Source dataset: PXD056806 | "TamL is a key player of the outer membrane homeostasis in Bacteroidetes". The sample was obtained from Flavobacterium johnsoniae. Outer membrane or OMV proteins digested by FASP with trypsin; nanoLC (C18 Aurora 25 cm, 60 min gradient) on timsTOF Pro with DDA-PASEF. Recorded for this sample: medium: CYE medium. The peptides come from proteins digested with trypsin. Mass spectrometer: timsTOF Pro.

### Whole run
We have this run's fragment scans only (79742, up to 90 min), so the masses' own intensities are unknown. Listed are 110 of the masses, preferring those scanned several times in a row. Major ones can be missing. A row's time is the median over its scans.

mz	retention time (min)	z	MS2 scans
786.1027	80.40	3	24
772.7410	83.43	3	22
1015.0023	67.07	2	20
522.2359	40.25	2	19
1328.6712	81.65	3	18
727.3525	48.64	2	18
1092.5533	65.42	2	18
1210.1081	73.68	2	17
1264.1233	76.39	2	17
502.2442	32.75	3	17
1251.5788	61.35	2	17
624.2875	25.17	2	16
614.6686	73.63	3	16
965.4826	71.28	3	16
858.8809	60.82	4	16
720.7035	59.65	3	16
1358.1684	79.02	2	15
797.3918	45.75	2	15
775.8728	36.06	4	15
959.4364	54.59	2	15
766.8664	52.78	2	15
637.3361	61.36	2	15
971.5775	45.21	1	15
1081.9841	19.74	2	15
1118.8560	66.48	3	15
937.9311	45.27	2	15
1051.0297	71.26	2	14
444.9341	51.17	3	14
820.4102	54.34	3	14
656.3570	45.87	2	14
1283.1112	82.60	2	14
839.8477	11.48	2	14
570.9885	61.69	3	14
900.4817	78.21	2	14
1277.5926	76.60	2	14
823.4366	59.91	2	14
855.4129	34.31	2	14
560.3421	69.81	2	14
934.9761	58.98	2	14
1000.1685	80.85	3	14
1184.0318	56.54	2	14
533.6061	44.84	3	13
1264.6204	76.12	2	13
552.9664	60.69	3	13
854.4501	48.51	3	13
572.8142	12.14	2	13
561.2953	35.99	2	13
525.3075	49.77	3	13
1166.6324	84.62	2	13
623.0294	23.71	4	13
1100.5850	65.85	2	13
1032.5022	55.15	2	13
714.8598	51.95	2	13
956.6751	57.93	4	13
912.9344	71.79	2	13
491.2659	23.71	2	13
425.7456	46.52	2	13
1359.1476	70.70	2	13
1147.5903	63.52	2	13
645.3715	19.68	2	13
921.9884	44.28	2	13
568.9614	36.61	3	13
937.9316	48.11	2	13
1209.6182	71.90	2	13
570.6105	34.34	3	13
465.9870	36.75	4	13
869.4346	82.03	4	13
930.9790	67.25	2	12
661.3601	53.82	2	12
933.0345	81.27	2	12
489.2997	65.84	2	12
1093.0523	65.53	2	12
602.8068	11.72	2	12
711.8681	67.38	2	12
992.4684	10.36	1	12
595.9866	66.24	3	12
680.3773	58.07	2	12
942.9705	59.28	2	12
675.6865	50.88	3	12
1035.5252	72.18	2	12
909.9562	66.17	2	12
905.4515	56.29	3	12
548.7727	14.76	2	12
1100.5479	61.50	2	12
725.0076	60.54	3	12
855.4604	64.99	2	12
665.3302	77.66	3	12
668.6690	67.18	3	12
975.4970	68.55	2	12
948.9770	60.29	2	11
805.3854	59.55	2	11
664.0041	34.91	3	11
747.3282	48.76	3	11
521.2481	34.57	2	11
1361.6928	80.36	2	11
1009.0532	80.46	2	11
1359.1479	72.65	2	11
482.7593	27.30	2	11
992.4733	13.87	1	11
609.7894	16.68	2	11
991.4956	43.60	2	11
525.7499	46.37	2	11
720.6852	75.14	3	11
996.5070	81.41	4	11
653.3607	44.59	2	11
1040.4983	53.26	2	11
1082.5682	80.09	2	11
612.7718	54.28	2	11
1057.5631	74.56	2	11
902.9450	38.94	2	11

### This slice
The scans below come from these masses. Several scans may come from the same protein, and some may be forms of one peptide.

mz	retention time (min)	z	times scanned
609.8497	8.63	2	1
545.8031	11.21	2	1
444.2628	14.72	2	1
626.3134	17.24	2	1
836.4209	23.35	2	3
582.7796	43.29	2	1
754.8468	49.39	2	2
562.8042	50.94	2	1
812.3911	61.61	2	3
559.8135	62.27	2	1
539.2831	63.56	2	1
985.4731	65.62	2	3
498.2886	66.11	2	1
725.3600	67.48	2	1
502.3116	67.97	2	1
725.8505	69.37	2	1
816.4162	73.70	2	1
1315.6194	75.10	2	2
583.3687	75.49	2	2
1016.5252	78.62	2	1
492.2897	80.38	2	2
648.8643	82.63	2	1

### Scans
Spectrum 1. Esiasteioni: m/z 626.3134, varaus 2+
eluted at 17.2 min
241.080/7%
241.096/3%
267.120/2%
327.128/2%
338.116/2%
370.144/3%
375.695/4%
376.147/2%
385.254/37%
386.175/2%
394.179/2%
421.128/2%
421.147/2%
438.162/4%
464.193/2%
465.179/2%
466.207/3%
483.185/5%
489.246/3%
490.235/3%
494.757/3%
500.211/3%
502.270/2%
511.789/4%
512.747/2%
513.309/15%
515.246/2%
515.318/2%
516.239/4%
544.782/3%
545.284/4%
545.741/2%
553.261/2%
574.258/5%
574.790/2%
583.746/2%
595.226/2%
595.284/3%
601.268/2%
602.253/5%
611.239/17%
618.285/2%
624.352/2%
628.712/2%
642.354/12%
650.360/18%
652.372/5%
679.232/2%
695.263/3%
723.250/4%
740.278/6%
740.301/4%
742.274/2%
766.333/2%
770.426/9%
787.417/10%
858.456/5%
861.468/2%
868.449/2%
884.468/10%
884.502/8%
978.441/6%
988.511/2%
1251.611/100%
First choice: YTEAHGYGVVR [90%]
From: Methionine aminopeptidase (map, A0A1M5FWJ4)
Ion assignments: 650.360 -> y6; 787.417 -> y7; 858.456 -> y8; 544.782 -> y10(2+); 602.253 -> b5; 978.441 -> b9; 376.147 -> b3-H2O; 574.258 -> a5; 1251.611 -> precursor; 545.284 -> y10(2+) M+1

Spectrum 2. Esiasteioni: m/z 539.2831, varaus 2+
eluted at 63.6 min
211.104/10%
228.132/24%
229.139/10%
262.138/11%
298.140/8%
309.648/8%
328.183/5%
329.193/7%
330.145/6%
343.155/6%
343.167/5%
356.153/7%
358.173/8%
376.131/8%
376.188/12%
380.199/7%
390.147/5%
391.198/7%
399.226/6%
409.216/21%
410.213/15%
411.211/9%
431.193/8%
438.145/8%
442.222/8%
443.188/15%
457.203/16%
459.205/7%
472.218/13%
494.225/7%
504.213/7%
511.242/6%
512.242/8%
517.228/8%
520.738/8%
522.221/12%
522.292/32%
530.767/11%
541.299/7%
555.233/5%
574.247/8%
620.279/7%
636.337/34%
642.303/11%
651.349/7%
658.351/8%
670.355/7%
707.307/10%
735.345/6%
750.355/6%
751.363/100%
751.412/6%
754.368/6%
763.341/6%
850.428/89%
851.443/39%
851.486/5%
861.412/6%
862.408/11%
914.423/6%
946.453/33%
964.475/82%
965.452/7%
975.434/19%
First choice: unidentified

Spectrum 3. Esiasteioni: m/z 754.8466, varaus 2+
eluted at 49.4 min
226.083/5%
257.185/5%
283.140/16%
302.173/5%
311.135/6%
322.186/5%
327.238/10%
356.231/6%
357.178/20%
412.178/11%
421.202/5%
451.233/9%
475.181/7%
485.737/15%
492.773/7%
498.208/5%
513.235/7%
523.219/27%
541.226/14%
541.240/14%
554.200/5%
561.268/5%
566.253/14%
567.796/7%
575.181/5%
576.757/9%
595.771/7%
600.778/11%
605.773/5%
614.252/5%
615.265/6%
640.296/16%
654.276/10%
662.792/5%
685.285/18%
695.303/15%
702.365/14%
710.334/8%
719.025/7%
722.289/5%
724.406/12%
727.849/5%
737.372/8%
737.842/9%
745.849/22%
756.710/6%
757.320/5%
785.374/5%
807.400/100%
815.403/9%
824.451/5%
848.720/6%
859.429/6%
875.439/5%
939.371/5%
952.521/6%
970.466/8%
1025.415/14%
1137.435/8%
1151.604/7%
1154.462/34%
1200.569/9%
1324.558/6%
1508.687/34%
First choice: ALGIESNEEDEFR [99%]
From: Methionine aminopeptidase (map, A0A1M5FWJ4)
Ion assignments: 322.186 -> y2; 451.233 -> y3; 566.253 -> y4; 695.303 -> y5; 1025.415 -> y8; 1154.462 -> y9; 1324.558 -> y11; 662.792 -> y11(2+); 1137.435 -> y9-NH3; 654.276 -> y11-NH3(2+); 710.334 -> y12-H2O(2+); 745.849 -> precursor-H2O(2+); 1508.687 -> precursor

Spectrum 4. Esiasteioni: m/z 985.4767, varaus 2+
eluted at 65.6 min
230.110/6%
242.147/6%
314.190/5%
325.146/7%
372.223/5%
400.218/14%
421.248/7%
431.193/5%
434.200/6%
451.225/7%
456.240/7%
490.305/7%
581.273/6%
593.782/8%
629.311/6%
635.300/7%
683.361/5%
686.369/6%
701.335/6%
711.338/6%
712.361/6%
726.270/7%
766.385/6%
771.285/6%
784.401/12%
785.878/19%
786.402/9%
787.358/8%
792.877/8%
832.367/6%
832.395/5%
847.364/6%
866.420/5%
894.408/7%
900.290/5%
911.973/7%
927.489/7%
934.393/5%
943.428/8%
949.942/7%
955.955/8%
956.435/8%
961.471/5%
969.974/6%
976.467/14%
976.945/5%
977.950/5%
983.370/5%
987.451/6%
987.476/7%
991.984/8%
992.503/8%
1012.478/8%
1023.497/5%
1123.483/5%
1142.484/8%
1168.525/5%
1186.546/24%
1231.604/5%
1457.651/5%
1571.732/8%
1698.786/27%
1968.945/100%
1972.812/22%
First choice: TGIQPWTPENPNTDFPR [90%]
From: SusC-like TonB-dependent receptor (Fjoh_2020, A5FIC3)
Ion assignments: 1186.546 -> y10; 593.782 -> y10(2+); 785.878 -> y13(2+); 400.218 -> b4; 683.361 -> b6; 784.401 -> b7; 1698.786 -> b15; 943.428 -> y8-NH3; 1168.525 -> y10-H2O; 635.300 -> y11-H2O(2+); 766.385 -> b7-H2O; 992.503 -> b9-H2O; 976.467 -> precursor-H2O(2+); 976.945 -> precursor-NH3(2+)

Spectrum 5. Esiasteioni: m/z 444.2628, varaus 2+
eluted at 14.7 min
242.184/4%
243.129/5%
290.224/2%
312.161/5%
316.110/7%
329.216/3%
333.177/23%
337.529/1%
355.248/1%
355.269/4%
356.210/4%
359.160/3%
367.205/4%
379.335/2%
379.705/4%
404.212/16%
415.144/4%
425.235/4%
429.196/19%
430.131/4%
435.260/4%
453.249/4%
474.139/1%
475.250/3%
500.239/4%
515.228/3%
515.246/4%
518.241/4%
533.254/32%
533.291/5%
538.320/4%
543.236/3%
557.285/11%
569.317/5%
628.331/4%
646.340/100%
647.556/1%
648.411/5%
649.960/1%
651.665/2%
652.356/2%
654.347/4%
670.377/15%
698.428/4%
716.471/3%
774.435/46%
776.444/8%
First choice: LKLEADAK [99%]
From: SprD (sprD, A1E5U4)
Ion assignments: 333.177 -> y3; 404.212 -> y4; 533.254 -> y5; 646.340 -> y6; 774.435 -> y7; 242.184 -> b2; 355.269 -> b3; 670.377 -> b6; 515.246 -> y5-H2O; 628.331 -> y6-H2O; 538.320 -> b5-NH3; 435.260 -> precursor-H2O(2+); 429.196 -> internal LEAD

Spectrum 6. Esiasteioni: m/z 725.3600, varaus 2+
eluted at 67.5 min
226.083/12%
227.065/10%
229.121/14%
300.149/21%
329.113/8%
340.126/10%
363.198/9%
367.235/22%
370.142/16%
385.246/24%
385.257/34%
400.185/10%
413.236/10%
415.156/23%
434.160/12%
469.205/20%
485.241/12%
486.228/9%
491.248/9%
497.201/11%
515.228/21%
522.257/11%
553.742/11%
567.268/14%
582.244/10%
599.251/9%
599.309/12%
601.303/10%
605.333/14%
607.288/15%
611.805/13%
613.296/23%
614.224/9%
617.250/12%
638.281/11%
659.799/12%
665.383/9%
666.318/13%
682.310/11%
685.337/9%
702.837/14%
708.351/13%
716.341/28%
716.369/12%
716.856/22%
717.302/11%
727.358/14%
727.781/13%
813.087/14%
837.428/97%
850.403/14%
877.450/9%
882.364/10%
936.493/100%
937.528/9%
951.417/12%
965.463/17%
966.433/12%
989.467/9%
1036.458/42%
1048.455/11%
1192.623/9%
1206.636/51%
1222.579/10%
First choice: NENGVVSFSMPIR [90%]
From: SprD (sprD, A1E5U4)
Ion assignments: 385.257 -> y3; 837.428 -> y7; 936.493 -> y8; 1206.636 -> y11; 415.156 -> b4; 613.296 -> b6; 226.083 -> b2-H2O; 227.065 -> b2-NH3; 340.126 -> b3-H2O; 497.201 -> b5-NH3; 682.310 -> b7-H2O; 1048.455 -> b10-NH3; 716.369 -> precursor-H2O(2+); 716.856 -> precursor-NH3(2+); 400.185 -> internal ENGV

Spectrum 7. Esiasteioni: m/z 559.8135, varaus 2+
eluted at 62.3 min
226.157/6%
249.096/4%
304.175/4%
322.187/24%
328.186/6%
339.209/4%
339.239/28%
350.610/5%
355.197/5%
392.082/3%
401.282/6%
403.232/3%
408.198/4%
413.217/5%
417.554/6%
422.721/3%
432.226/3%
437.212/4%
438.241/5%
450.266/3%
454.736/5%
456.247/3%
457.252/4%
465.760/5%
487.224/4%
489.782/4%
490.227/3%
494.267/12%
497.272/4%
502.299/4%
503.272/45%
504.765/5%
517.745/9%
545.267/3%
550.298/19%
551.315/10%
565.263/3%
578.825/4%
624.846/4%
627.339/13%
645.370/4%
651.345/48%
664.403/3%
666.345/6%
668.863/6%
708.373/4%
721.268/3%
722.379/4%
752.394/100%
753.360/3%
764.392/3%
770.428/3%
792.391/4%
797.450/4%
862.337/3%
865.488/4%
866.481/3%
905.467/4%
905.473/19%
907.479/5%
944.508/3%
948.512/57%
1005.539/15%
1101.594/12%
First choice: LVNELLDFR [99%]
From: histidine kinase (Fjoh_2019, A5FIC2)
Ion assignments: 322.187 -> y2; 437.212 -> y3; 550.298 -> y4; 1005.539 -> y8; 503.272 -> y8(2+); 456.247 -> b4; 797.450 -> b7; 944.508 -> b8; 304.175 -> y2-H2O; 645.370 -> y5-H2O; 494.267 -> y8-H2O(2+); 438.241 -> b4-H2O; 551.315 -> b5-H2O; 664.403 -> b6-H2O

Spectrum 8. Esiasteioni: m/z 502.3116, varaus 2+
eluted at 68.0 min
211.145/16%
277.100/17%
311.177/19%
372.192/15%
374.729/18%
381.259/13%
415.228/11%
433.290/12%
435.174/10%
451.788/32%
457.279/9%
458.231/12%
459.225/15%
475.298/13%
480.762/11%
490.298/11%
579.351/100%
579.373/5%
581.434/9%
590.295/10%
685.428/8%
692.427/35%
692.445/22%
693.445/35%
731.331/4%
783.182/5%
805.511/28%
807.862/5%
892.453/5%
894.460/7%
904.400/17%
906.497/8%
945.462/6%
First choice: TPIIFLTAK [99%]
From: DNA-binding response regulator (BKM63_17930, A0A1J7CM60)
Ion assignments: 579.351 -> y5; 692.427 -> y6; 805.511 -> y7; 451.788 -> y8(2+); 685.428 -> b6

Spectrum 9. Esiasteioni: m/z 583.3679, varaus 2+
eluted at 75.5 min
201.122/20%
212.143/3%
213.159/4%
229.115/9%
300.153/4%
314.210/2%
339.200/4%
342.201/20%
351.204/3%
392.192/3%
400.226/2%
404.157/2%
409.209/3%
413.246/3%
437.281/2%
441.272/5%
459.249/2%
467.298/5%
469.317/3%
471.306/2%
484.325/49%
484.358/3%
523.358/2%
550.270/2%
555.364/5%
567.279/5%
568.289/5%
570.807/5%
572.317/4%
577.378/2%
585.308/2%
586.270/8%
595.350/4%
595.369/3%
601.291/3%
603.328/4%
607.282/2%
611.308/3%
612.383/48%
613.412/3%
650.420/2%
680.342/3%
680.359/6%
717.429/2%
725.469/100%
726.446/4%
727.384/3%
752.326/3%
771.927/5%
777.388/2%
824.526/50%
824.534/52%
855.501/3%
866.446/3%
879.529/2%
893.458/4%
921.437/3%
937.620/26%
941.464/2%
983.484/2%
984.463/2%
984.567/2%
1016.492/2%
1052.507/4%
First choice: IDLSKHIVLK [60%]
From: DNA-binding response regulator (BKM63_17930, A0A1J7CM60), if the peptide is right
Ion assignments: 824.534 -> y7; 937.620 -> y8; 469.317 -> y8(2+); 229.115 -> b2; 342.201 -> b3; 201.122 -> a2; 314.210 -> a3
Probably mixed in: LADWLTGDFK (2+), giving 300.153 -> b3; 409.209 -> y3; 567.279 -> y5; 680.359 -> y6; 1052.507 -> y9

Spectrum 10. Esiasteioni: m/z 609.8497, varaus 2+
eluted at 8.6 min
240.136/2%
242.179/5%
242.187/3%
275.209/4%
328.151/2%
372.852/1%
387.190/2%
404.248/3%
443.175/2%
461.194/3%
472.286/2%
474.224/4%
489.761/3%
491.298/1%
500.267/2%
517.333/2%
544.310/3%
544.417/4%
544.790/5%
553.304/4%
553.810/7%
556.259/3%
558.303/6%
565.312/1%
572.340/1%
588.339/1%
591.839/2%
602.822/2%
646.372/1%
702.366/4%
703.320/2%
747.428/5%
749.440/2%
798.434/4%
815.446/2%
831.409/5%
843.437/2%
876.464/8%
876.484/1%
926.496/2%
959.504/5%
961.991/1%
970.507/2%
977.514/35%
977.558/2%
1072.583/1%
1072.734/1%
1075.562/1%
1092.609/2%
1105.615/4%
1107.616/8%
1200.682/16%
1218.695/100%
First choice: IKTETEIEKK [99%]
From: SprD (sprD, A1E5U4)
Ion assignments: 275.209 -> y2; 404.248 -> y3; 517.333 -> y4; 646.372 -> y5; 747.428 -> y6; 876.464 -> y7; 977.514 -> y8; 1105.615 -> y9; 553.304 -> y9(2+); 242.187 -> b2; 702.366 -> b6; 815.446 -> b7; 1072.583 -> b9; 959.504 -> y8-H2O; 544.310 -> y9-H2O(2+); 544.790 -> y9-NH3(2+); 798.434 -> b7-NH3; 926.496 -> b8-H2O; 1218.695 -> precursor; 500.267 -> internal EIEK

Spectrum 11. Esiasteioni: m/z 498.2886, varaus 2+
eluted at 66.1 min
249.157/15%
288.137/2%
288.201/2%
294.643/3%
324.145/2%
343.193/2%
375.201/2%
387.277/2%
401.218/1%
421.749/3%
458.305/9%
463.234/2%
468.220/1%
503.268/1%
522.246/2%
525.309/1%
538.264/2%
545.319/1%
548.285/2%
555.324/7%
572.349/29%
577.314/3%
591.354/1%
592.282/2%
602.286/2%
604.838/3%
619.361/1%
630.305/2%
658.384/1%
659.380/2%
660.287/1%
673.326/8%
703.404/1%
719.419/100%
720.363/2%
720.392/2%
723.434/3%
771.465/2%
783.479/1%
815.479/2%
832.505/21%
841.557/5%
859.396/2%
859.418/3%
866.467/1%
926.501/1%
First choice: YLFNAVIR [99%]
From: SusC-like TonB-dependent receptor (Fjoh_2020, A5FIC3)
Ion assignments: 288.201 -> y2; 387.277 -> y3; 458.305 -> y4; 572.349 -> y5; 719.419 -> y6; 832.505 -> y7; 538.264 -> b4; 555.324 -> y5-NH3; 815.479 -> y7-NH3; 592.282 -> b5-NH3; 249.157 -> a2; 375.201 -> internal LFN

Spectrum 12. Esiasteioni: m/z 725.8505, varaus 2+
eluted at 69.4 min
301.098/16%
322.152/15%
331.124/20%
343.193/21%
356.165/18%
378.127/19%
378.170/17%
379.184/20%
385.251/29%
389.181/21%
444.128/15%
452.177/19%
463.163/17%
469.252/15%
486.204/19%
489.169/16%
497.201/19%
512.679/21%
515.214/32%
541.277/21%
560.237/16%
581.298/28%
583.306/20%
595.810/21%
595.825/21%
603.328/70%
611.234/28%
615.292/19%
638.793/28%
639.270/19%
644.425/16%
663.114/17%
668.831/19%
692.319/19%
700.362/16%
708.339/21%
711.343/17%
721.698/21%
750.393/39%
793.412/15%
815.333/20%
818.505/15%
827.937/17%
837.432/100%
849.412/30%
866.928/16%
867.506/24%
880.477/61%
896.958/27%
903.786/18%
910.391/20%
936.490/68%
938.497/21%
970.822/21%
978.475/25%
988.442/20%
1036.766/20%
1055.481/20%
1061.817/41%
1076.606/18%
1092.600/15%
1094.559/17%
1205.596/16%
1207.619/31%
Against scan 6, this peptide measures about 0.98 Da heavier. Recurring here: scan 6's y3, y7 and y8. Shifted by that mass: that scan's y11 to 1207.619.
First choice: NEN(deam)GVVSFSMPIR [95%]
From: SprD (sprD, A1E5U4)
Ion assignments: 385.251 -> y3; 603.328 -> y5; 750.393 -> y6; 837.432 -> y7; 936.490 -> y8; 1092.600 -> y10; 1207.619 -> y11; 668.831 -> y12(2+); 515.214 -> b5; 497.201 -> b5-H2O; 331.124 -> a3

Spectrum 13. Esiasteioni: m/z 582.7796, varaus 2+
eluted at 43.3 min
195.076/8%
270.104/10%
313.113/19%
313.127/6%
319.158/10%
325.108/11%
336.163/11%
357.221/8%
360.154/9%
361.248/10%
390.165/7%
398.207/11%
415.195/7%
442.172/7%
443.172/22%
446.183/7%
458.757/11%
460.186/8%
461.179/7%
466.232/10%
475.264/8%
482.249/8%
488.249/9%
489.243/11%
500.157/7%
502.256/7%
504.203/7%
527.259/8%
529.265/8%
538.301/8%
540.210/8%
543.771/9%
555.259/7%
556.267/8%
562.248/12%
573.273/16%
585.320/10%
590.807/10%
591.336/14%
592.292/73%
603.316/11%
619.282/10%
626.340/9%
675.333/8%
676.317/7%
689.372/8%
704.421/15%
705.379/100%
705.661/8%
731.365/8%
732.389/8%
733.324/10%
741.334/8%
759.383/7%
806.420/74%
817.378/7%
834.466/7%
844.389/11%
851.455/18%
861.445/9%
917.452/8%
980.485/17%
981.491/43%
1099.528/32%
First choice: DGWTITTADGK [90%]
From: Methionine aminopeptidase (map, A0A1M5FWJ4)
Ion assignments: 319.158 -> y3; 592.292 -> y6; 705.379 -> y7; 806.420 -> y8; 460.186 -> b4; 573.273 -> b5; 488.249 -> y9-NH3(2+); 442.172 -> b4-H2O; 555.259 -> b5-H2O

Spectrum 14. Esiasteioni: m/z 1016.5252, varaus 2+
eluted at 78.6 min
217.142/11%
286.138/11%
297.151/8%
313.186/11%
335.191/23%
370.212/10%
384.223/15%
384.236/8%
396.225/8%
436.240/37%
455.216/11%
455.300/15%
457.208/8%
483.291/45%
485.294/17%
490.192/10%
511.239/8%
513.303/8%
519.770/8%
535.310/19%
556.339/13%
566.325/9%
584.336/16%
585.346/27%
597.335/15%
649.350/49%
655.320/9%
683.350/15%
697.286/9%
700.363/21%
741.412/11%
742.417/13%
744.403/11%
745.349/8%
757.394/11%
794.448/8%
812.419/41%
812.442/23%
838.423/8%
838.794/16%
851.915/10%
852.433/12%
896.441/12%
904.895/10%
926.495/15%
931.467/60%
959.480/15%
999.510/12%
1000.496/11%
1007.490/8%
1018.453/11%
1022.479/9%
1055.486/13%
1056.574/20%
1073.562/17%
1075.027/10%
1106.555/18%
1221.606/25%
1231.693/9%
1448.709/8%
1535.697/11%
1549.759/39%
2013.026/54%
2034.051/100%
First choice: AVAAGLTDINFFYNVTTSK [99%]
From: SprD (sprD, A1E5U4)
Ion assignments: 335.191 -> y3; 436.240 -> y4; 535.310 -> y5; 649.350 -> y6; 812.419 -> y7; 959.480 -> y8; 1106.555 -> y9; 1448.709 -> y12; 1549.759 -> y13; 931.467 -> y17(2+); 313.186 -> b4; 370.212 -> b5; 483.291 -> b6; 584.336 -> b7; 812.442 -> b9; 926.495 -> b10; 1073.562 -> b11; 851.915 -> y15-NH3(2+); 566.325 -> b7-H2O; 794.448 -> b9-H2O; 455.300 -> a6

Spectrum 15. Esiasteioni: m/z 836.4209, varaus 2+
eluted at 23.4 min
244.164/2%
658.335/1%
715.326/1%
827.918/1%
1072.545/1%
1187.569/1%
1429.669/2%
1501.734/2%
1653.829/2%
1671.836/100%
First choice: KNIEDN(deam)SDKIYFGK [85%]
From: DUF1800 domain-containing protein (SAMN05444388_11139, A0A1M5TAM7)
Ion assignments: 1072.545 -> y9; 1187.569 -> y10; 1429.669 -> y12; 715.326 -> b6; 827.918 -> precursor-NH3(2+)

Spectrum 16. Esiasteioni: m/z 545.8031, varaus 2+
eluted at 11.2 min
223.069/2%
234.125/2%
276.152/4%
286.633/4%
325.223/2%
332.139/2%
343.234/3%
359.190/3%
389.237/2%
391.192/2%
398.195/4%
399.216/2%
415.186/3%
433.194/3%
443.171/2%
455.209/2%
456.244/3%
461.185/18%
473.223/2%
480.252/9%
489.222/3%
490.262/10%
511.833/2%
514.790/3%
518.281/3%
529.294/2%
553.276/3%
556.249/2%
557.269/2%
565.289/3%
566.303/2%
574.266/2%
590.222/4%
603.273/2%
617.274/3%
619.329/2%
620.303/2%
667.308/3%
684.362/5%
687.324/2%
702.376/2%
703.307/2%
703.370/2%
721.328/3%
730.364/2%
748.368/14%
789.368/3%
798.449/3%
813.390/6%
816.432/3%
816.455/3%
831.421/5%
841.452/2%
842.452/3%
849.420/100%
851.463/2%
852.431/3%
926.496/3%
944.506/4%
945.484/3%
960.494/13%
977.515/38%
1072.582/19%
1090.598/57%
Against scan 10, the neutral mass is about 128.09 Da lighter. Recurring here: that scan's b6. Moved by the same mass: that scan's b9 to 944.506 (b8 here), y3 to 276.152 (y2 here), y4 to 389.237 (y3 here), y5 to 518.281 (y4 here), y6 to 619.329 (y5 here).
First choice: IKTETEIEK [99%]
From: SprD (sprD, A1E5U4)
Ion assignments: 276.152 -> y2; 389.237 -> y3; 518.281 -> y4; 619.329 -> y5; 748.368 -> y6; 849.420 -> y7; 977.515 -> y8; 343.234 -> b3; 702.376 -> b6; 944.506 -> b8; 730.364 -> y6-H2O; 831.421 -> y7-H2O; 960.494 -> y8-NH3; 480.252 -> y8-H2O(2+); 325.223 -> b3-H2O; 684.362 -> b6-H2O; 399.216 -> b7-H2O(2+); 926.496 -> b8-H2O; 1090.598 -> precursor; 359.190 -> internal KTE; 461.185 -> internal TETE; 473.223 -> internal ETEI

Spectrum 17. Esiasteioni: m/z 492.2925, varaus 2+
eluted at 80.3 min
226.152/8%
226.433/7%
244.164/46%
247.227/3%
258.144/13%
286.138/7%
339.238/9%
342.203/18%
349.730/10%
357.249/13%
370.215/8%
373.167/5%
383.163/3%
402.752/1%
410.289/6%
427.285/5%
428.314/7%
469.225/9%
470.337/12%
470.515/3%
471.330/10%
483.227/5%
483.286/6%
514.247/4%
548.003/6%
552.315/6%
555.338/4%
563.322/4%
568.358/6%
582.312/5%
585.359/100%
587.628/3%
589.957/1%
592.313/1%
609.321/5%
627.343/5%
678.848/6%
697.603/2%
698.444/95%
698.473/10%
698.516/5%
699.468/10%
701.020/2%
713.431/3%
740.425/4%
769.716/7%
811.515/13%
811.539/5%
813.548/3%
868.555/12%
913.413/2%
First choice: EALIEALPK [80%]
From: Cytidylate kinase (cmk, A5FG91), if the peptide is right
Ion assignments: 244.164 -> y2; 357.249 -> y3; 627.343 -> b6; 740.425 -> b7; 339.238 -> y3-H2O; 609.321 -> b6-H2O; 483.286 -> precursor-H2O(2+)

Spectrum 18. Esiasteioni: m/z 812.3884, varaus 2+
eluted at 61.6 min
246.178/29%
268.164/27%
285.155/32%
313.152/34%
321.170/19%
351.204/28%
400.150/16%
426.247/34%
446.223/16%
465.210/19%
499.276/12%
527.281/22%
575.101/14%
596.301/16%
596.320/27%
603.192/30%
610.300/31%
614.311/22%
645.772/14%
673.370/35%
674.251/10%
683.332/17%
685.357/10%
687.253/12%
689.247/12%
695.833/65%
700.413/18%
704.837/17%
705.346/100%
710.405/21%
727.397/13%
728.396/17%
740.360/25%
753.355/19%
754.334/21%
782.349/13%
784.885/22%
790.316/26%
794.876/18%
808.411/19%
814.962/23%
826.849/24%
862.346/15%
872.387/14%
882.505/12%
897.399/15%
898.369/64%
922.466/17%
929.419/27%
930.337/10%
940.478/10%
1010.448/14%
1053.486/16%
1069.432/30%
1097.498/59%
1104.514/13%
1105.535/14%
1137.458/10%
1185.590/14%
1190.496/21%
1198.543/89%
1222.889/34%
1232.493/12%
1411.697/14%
First choice: GSAPITSIDGDFGC(cam)VK [99%]
From: 16S rRNA (Guanine(966)-N(2))-methyltransferase RsmD (SAMN05444388_11417, A0A1M5UJ91)
Ion assignments: 246.178 -> y2; 610.300 -> y5; 782.349 -> y7; 1010.448 -> y9; 1097.498 -> y10; 1198.543 -> y11; 704.837 -> y13(2+); 740.360 -> y14(2+); 313.152 -> b4; 527.281 -> b6; 614.311 -> b7; 727.397 -> b8; 695.833 -> y13-H2O(2+); 596.301 -> b7-H2O; 285.155 -> a4

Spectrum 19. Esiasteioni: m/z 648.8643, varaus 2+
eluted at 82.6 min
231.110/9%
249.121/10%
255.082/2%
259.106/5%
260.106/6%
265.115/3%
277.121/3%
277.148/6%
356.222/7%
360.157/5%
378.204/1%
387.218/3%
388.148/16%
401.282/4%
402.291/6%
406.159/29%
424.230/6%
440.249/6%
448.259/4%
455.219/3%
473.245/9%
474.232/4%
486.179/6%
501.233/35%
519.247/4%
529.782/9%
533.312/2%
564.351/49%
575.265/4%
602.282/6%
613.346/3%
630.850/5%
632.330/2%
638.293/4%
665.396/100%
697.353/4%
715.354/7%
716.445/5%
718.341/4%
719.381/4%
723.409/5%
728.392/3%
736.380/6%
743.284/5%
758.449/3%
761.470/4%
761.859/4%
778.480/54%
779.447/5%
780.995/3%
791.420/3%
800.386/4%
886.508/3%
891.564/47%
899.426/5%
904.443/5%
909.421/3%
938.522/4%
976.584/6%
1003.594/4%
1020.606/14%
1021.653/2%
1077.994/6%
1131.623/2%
First choice: EFELLTYLIR [99%]
From: a variant or close relative of DNA-binding response regulator (BKM63_17930, A0A1J7CM60)
Ion assignments: 401.282 -> y3; 564.351 -> y4; 665.396 -> y5; 778.480 -> y6; 891.564 -> y7; 1020.606 -> y8; 277.121 -> b2; 406.159 -> b3; 519.247 -> b4; 632.330 -> b5; 1003.594 -> y8-NH3; 259.106 -> b2-H2O; 388.148 -> b3-H2O; 501.233 -> b4-H2O; 715.354 -> b6-H2O; 249.121 -> a2; 265.115 -> internal TY; 378.204 -> internal LTY

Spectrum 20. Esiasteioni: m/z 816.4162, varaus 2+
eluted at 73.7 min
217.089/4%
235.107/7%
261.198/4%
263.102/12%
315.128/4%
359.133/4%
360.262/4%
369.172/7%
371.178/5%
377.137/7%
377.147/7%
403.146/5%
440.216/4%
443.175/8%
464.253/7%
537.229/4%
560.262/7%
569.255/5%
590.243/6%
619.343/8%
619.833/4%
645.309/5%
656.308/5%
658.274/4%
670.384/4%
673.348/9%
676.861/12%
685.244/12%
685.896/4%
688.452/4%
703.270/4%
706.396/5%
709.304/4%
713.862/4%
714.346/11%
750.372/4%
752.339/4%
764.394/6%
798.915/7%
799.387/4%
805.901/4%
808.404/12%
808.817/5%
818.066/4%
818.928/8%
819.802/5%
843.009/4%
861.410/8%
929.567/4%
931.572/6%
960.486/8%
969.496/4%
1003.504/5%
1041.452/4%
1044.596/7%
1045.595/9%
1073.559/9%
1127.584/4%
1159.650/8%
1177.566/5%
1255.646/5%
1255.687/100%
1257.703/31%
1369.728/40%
First choice: DFNPNDIESIQVLK [90%]
From: SusC-like TonB-dependent receptor (Fjoh_2020, A5FIC3)
Ion assignments: 929.567 -> y8; 1044.596 -> y9; 1255.687 -> y11; 1369.728 -> y12; 263.102 -> b2; 377.147 -> b3; 703.270 -> b6; 619.343 -> y11-H2O(2+); 619.833 -> y11-NH3(2+); 676.861 -> y12-NH3(2+); 359.133 -> b3-H2O; 235.107 -> a2; 440.216 -> internal PNDI; 569.255 -> internal PNDIE; 1045.595 -> y9 M+1
Probably mixed in: ASSSQVLVFSYIGM(ox)K (2+), giving 464.253 -> y4; 673.348 -> b7; 714.346 -> y6; 960.486 -> y8

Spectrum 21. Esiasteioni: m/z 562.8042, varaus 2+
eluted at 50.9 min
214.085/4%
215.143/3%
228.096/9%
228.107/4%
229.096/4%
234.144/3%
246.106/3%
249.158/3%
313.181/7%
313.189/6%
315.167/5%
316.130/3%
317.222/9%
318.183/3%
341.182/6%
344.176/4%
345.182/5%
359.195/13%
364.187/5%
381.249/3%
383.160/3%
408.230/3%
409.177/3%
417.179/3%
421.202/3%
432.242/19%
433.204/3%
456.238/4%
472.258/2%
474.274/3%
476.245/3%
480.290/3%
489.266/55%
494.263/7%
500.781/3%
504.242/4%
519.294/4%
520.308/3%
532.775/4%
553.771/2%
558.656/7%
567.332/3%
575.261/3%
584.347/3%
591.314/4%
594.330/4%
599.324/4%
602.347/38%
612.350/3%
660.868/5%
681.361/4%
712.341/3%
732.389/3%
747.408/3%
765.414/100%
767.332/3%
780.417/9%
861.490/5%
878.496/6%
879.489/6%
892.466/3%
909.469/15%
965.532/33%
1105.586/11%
First choice: TIEVSNFVSK isolated at M+1 [70%]
From: Cytidylate kinase (cmk, A5FG91), if the peptide is right
Ion assignments: 234.144 -> y2; 480.290 -> y4; 594.330 -> y5; 681.361 -> y6; 341.182 -> y6(2+); 780.417 -> y7; 909.469 -> y8; 215.143 -> b2; 344.176 -> b3

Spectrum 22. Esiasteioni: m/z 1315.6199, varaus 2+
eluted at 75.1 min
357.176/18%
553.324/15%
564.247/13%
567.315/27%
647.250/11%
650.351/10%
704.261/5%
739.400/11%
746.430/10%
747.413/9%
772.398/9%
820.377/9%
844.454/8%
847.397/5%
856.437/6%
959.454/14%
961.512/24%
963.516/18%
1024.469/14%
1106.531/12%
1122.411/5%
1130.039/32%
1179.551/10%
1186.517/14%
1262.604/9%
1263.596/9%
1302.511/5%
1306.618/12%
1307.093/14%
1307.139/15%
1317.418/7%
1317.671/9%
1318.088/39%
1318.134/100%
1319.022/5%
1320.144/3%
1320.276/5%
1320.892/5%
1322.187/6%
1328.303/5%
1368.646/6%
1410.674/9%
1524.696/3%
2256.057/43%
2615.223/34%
First choice: VSSTPLTASDFDFGEDQSNMQIIK [90%]
From: SprD (sprD, A1E5U4)
Ion assignments: 746.430 -> y6; 961.512 -> y8; 1262.604 -> y11; 1524.696 -> y13; 2256.057 -> y20; 844.454 -> b9; 959.454 -> b10; 1106.531 -> b11; 1368.646 -> b13; 357.176 -> b4-H2O; 567.315 -> b6-H2O; 739.400 -> b8-H2O; 1306.618 -> precursor-H2O(2+); 1307.093 -> precursor-NH3(2+); 1263.596 -> y11 M+1

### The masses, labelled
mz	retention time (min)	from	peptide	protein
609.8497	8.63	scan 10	IKTETEIEKK	sprD
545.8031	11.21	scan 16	IKTETEIEK	sprD
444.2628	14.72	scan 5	LKLEADAK	sprD
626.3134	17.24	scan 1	YTEAHGYGVVR	map
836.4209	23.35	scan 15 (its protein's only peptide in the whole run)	KNIEDN(deam)SDKIYFGK	DUF1800 domain-containing protein (A0A1M5TAM7) (rests on one peptide)
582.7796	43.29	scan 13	DGWTITTADGK	map
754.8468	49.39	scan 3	ALGIESNEEDEFR	map
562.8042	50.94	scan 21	TIEVSNFVSK isolated at M+1 (uncertain)	cmk, if the peptide is right
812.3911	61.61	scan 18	GSAPITSIDGDFGC(cam)VK	16S rRNA (Guanine(966)-N(2))-methyltransferase RsmD (A0A1M5UJ91)
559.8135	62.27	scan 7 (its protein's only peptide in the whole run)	LVNELLDFR	histidine kinase (A5FIC2) (rests on one peptide)
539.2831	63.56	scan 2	unassigned	-
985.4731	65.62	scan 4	TGIQPWTPENPNTDFPR	SusC-like TonB-dependent receptor (A5FIC3)
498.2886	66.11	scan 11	YLFNAVIR	SusC-like TonB-dependent receptor (A5FIC3)
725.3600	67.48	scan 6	NENGVVSFSMPIR	sprD
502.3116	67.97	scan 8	TPIIFLTAK	DNA-binding response regulator (A0A1J7CM60)
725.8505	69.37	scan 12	NEN(deam)GVVSFSMPIR	sprD
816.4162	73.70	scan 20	DFNPNDIESIQVLK	SusC-like TonB-dependent receptor (A5FIC3)
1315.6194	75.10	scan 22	VSSTPLTASDFDFGEDQSNMQIIK	sprD
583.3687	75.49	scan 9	IDLSKHIVLK (uncertain)	DNA-binding response regulator (A0A1J7CM60), if the peptide is right
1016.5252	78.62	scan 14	AVAAGLTDINFFYNVTTSK	sprD
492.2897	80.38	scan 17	EALIEALPK (uncertain)	cmk, if the peptide is right
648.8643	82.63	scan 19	EFELLTYLIR	a variant or close relative of DNA-binding response regulator (A0A1J7CM60)

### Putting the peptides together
- Scans 1, 3 and 13: 3 peptides of Methionine aminopeptidase (map, A0A1M5FWJ4). These scans cover residues 161-171, 224-234 and 262-274 of its 280 residues.
- Scans 4, 11 and 20: 3 peptides of SusC-like TonB-dependent receptor (Fjoh_2020, A5FIC3). These scans cover residues 197-210, 566-573 and 888-904 of its 1005 residues.
- Scans 5, 6, 10, 12, 14, 16 and 22: 6 peptides of SprD (sprD, A1E5U4). These scans cover residues 24-36, 491-498, 1441-1450, 1481-1504 and 1533-1551 of its 1588 residues.
- Scans 8 and 19: 2 peptides of DNA-binding response regulator (BKM63_17930, A0A1J7CM60) or of its close relatives. Scan 9 may belong here too.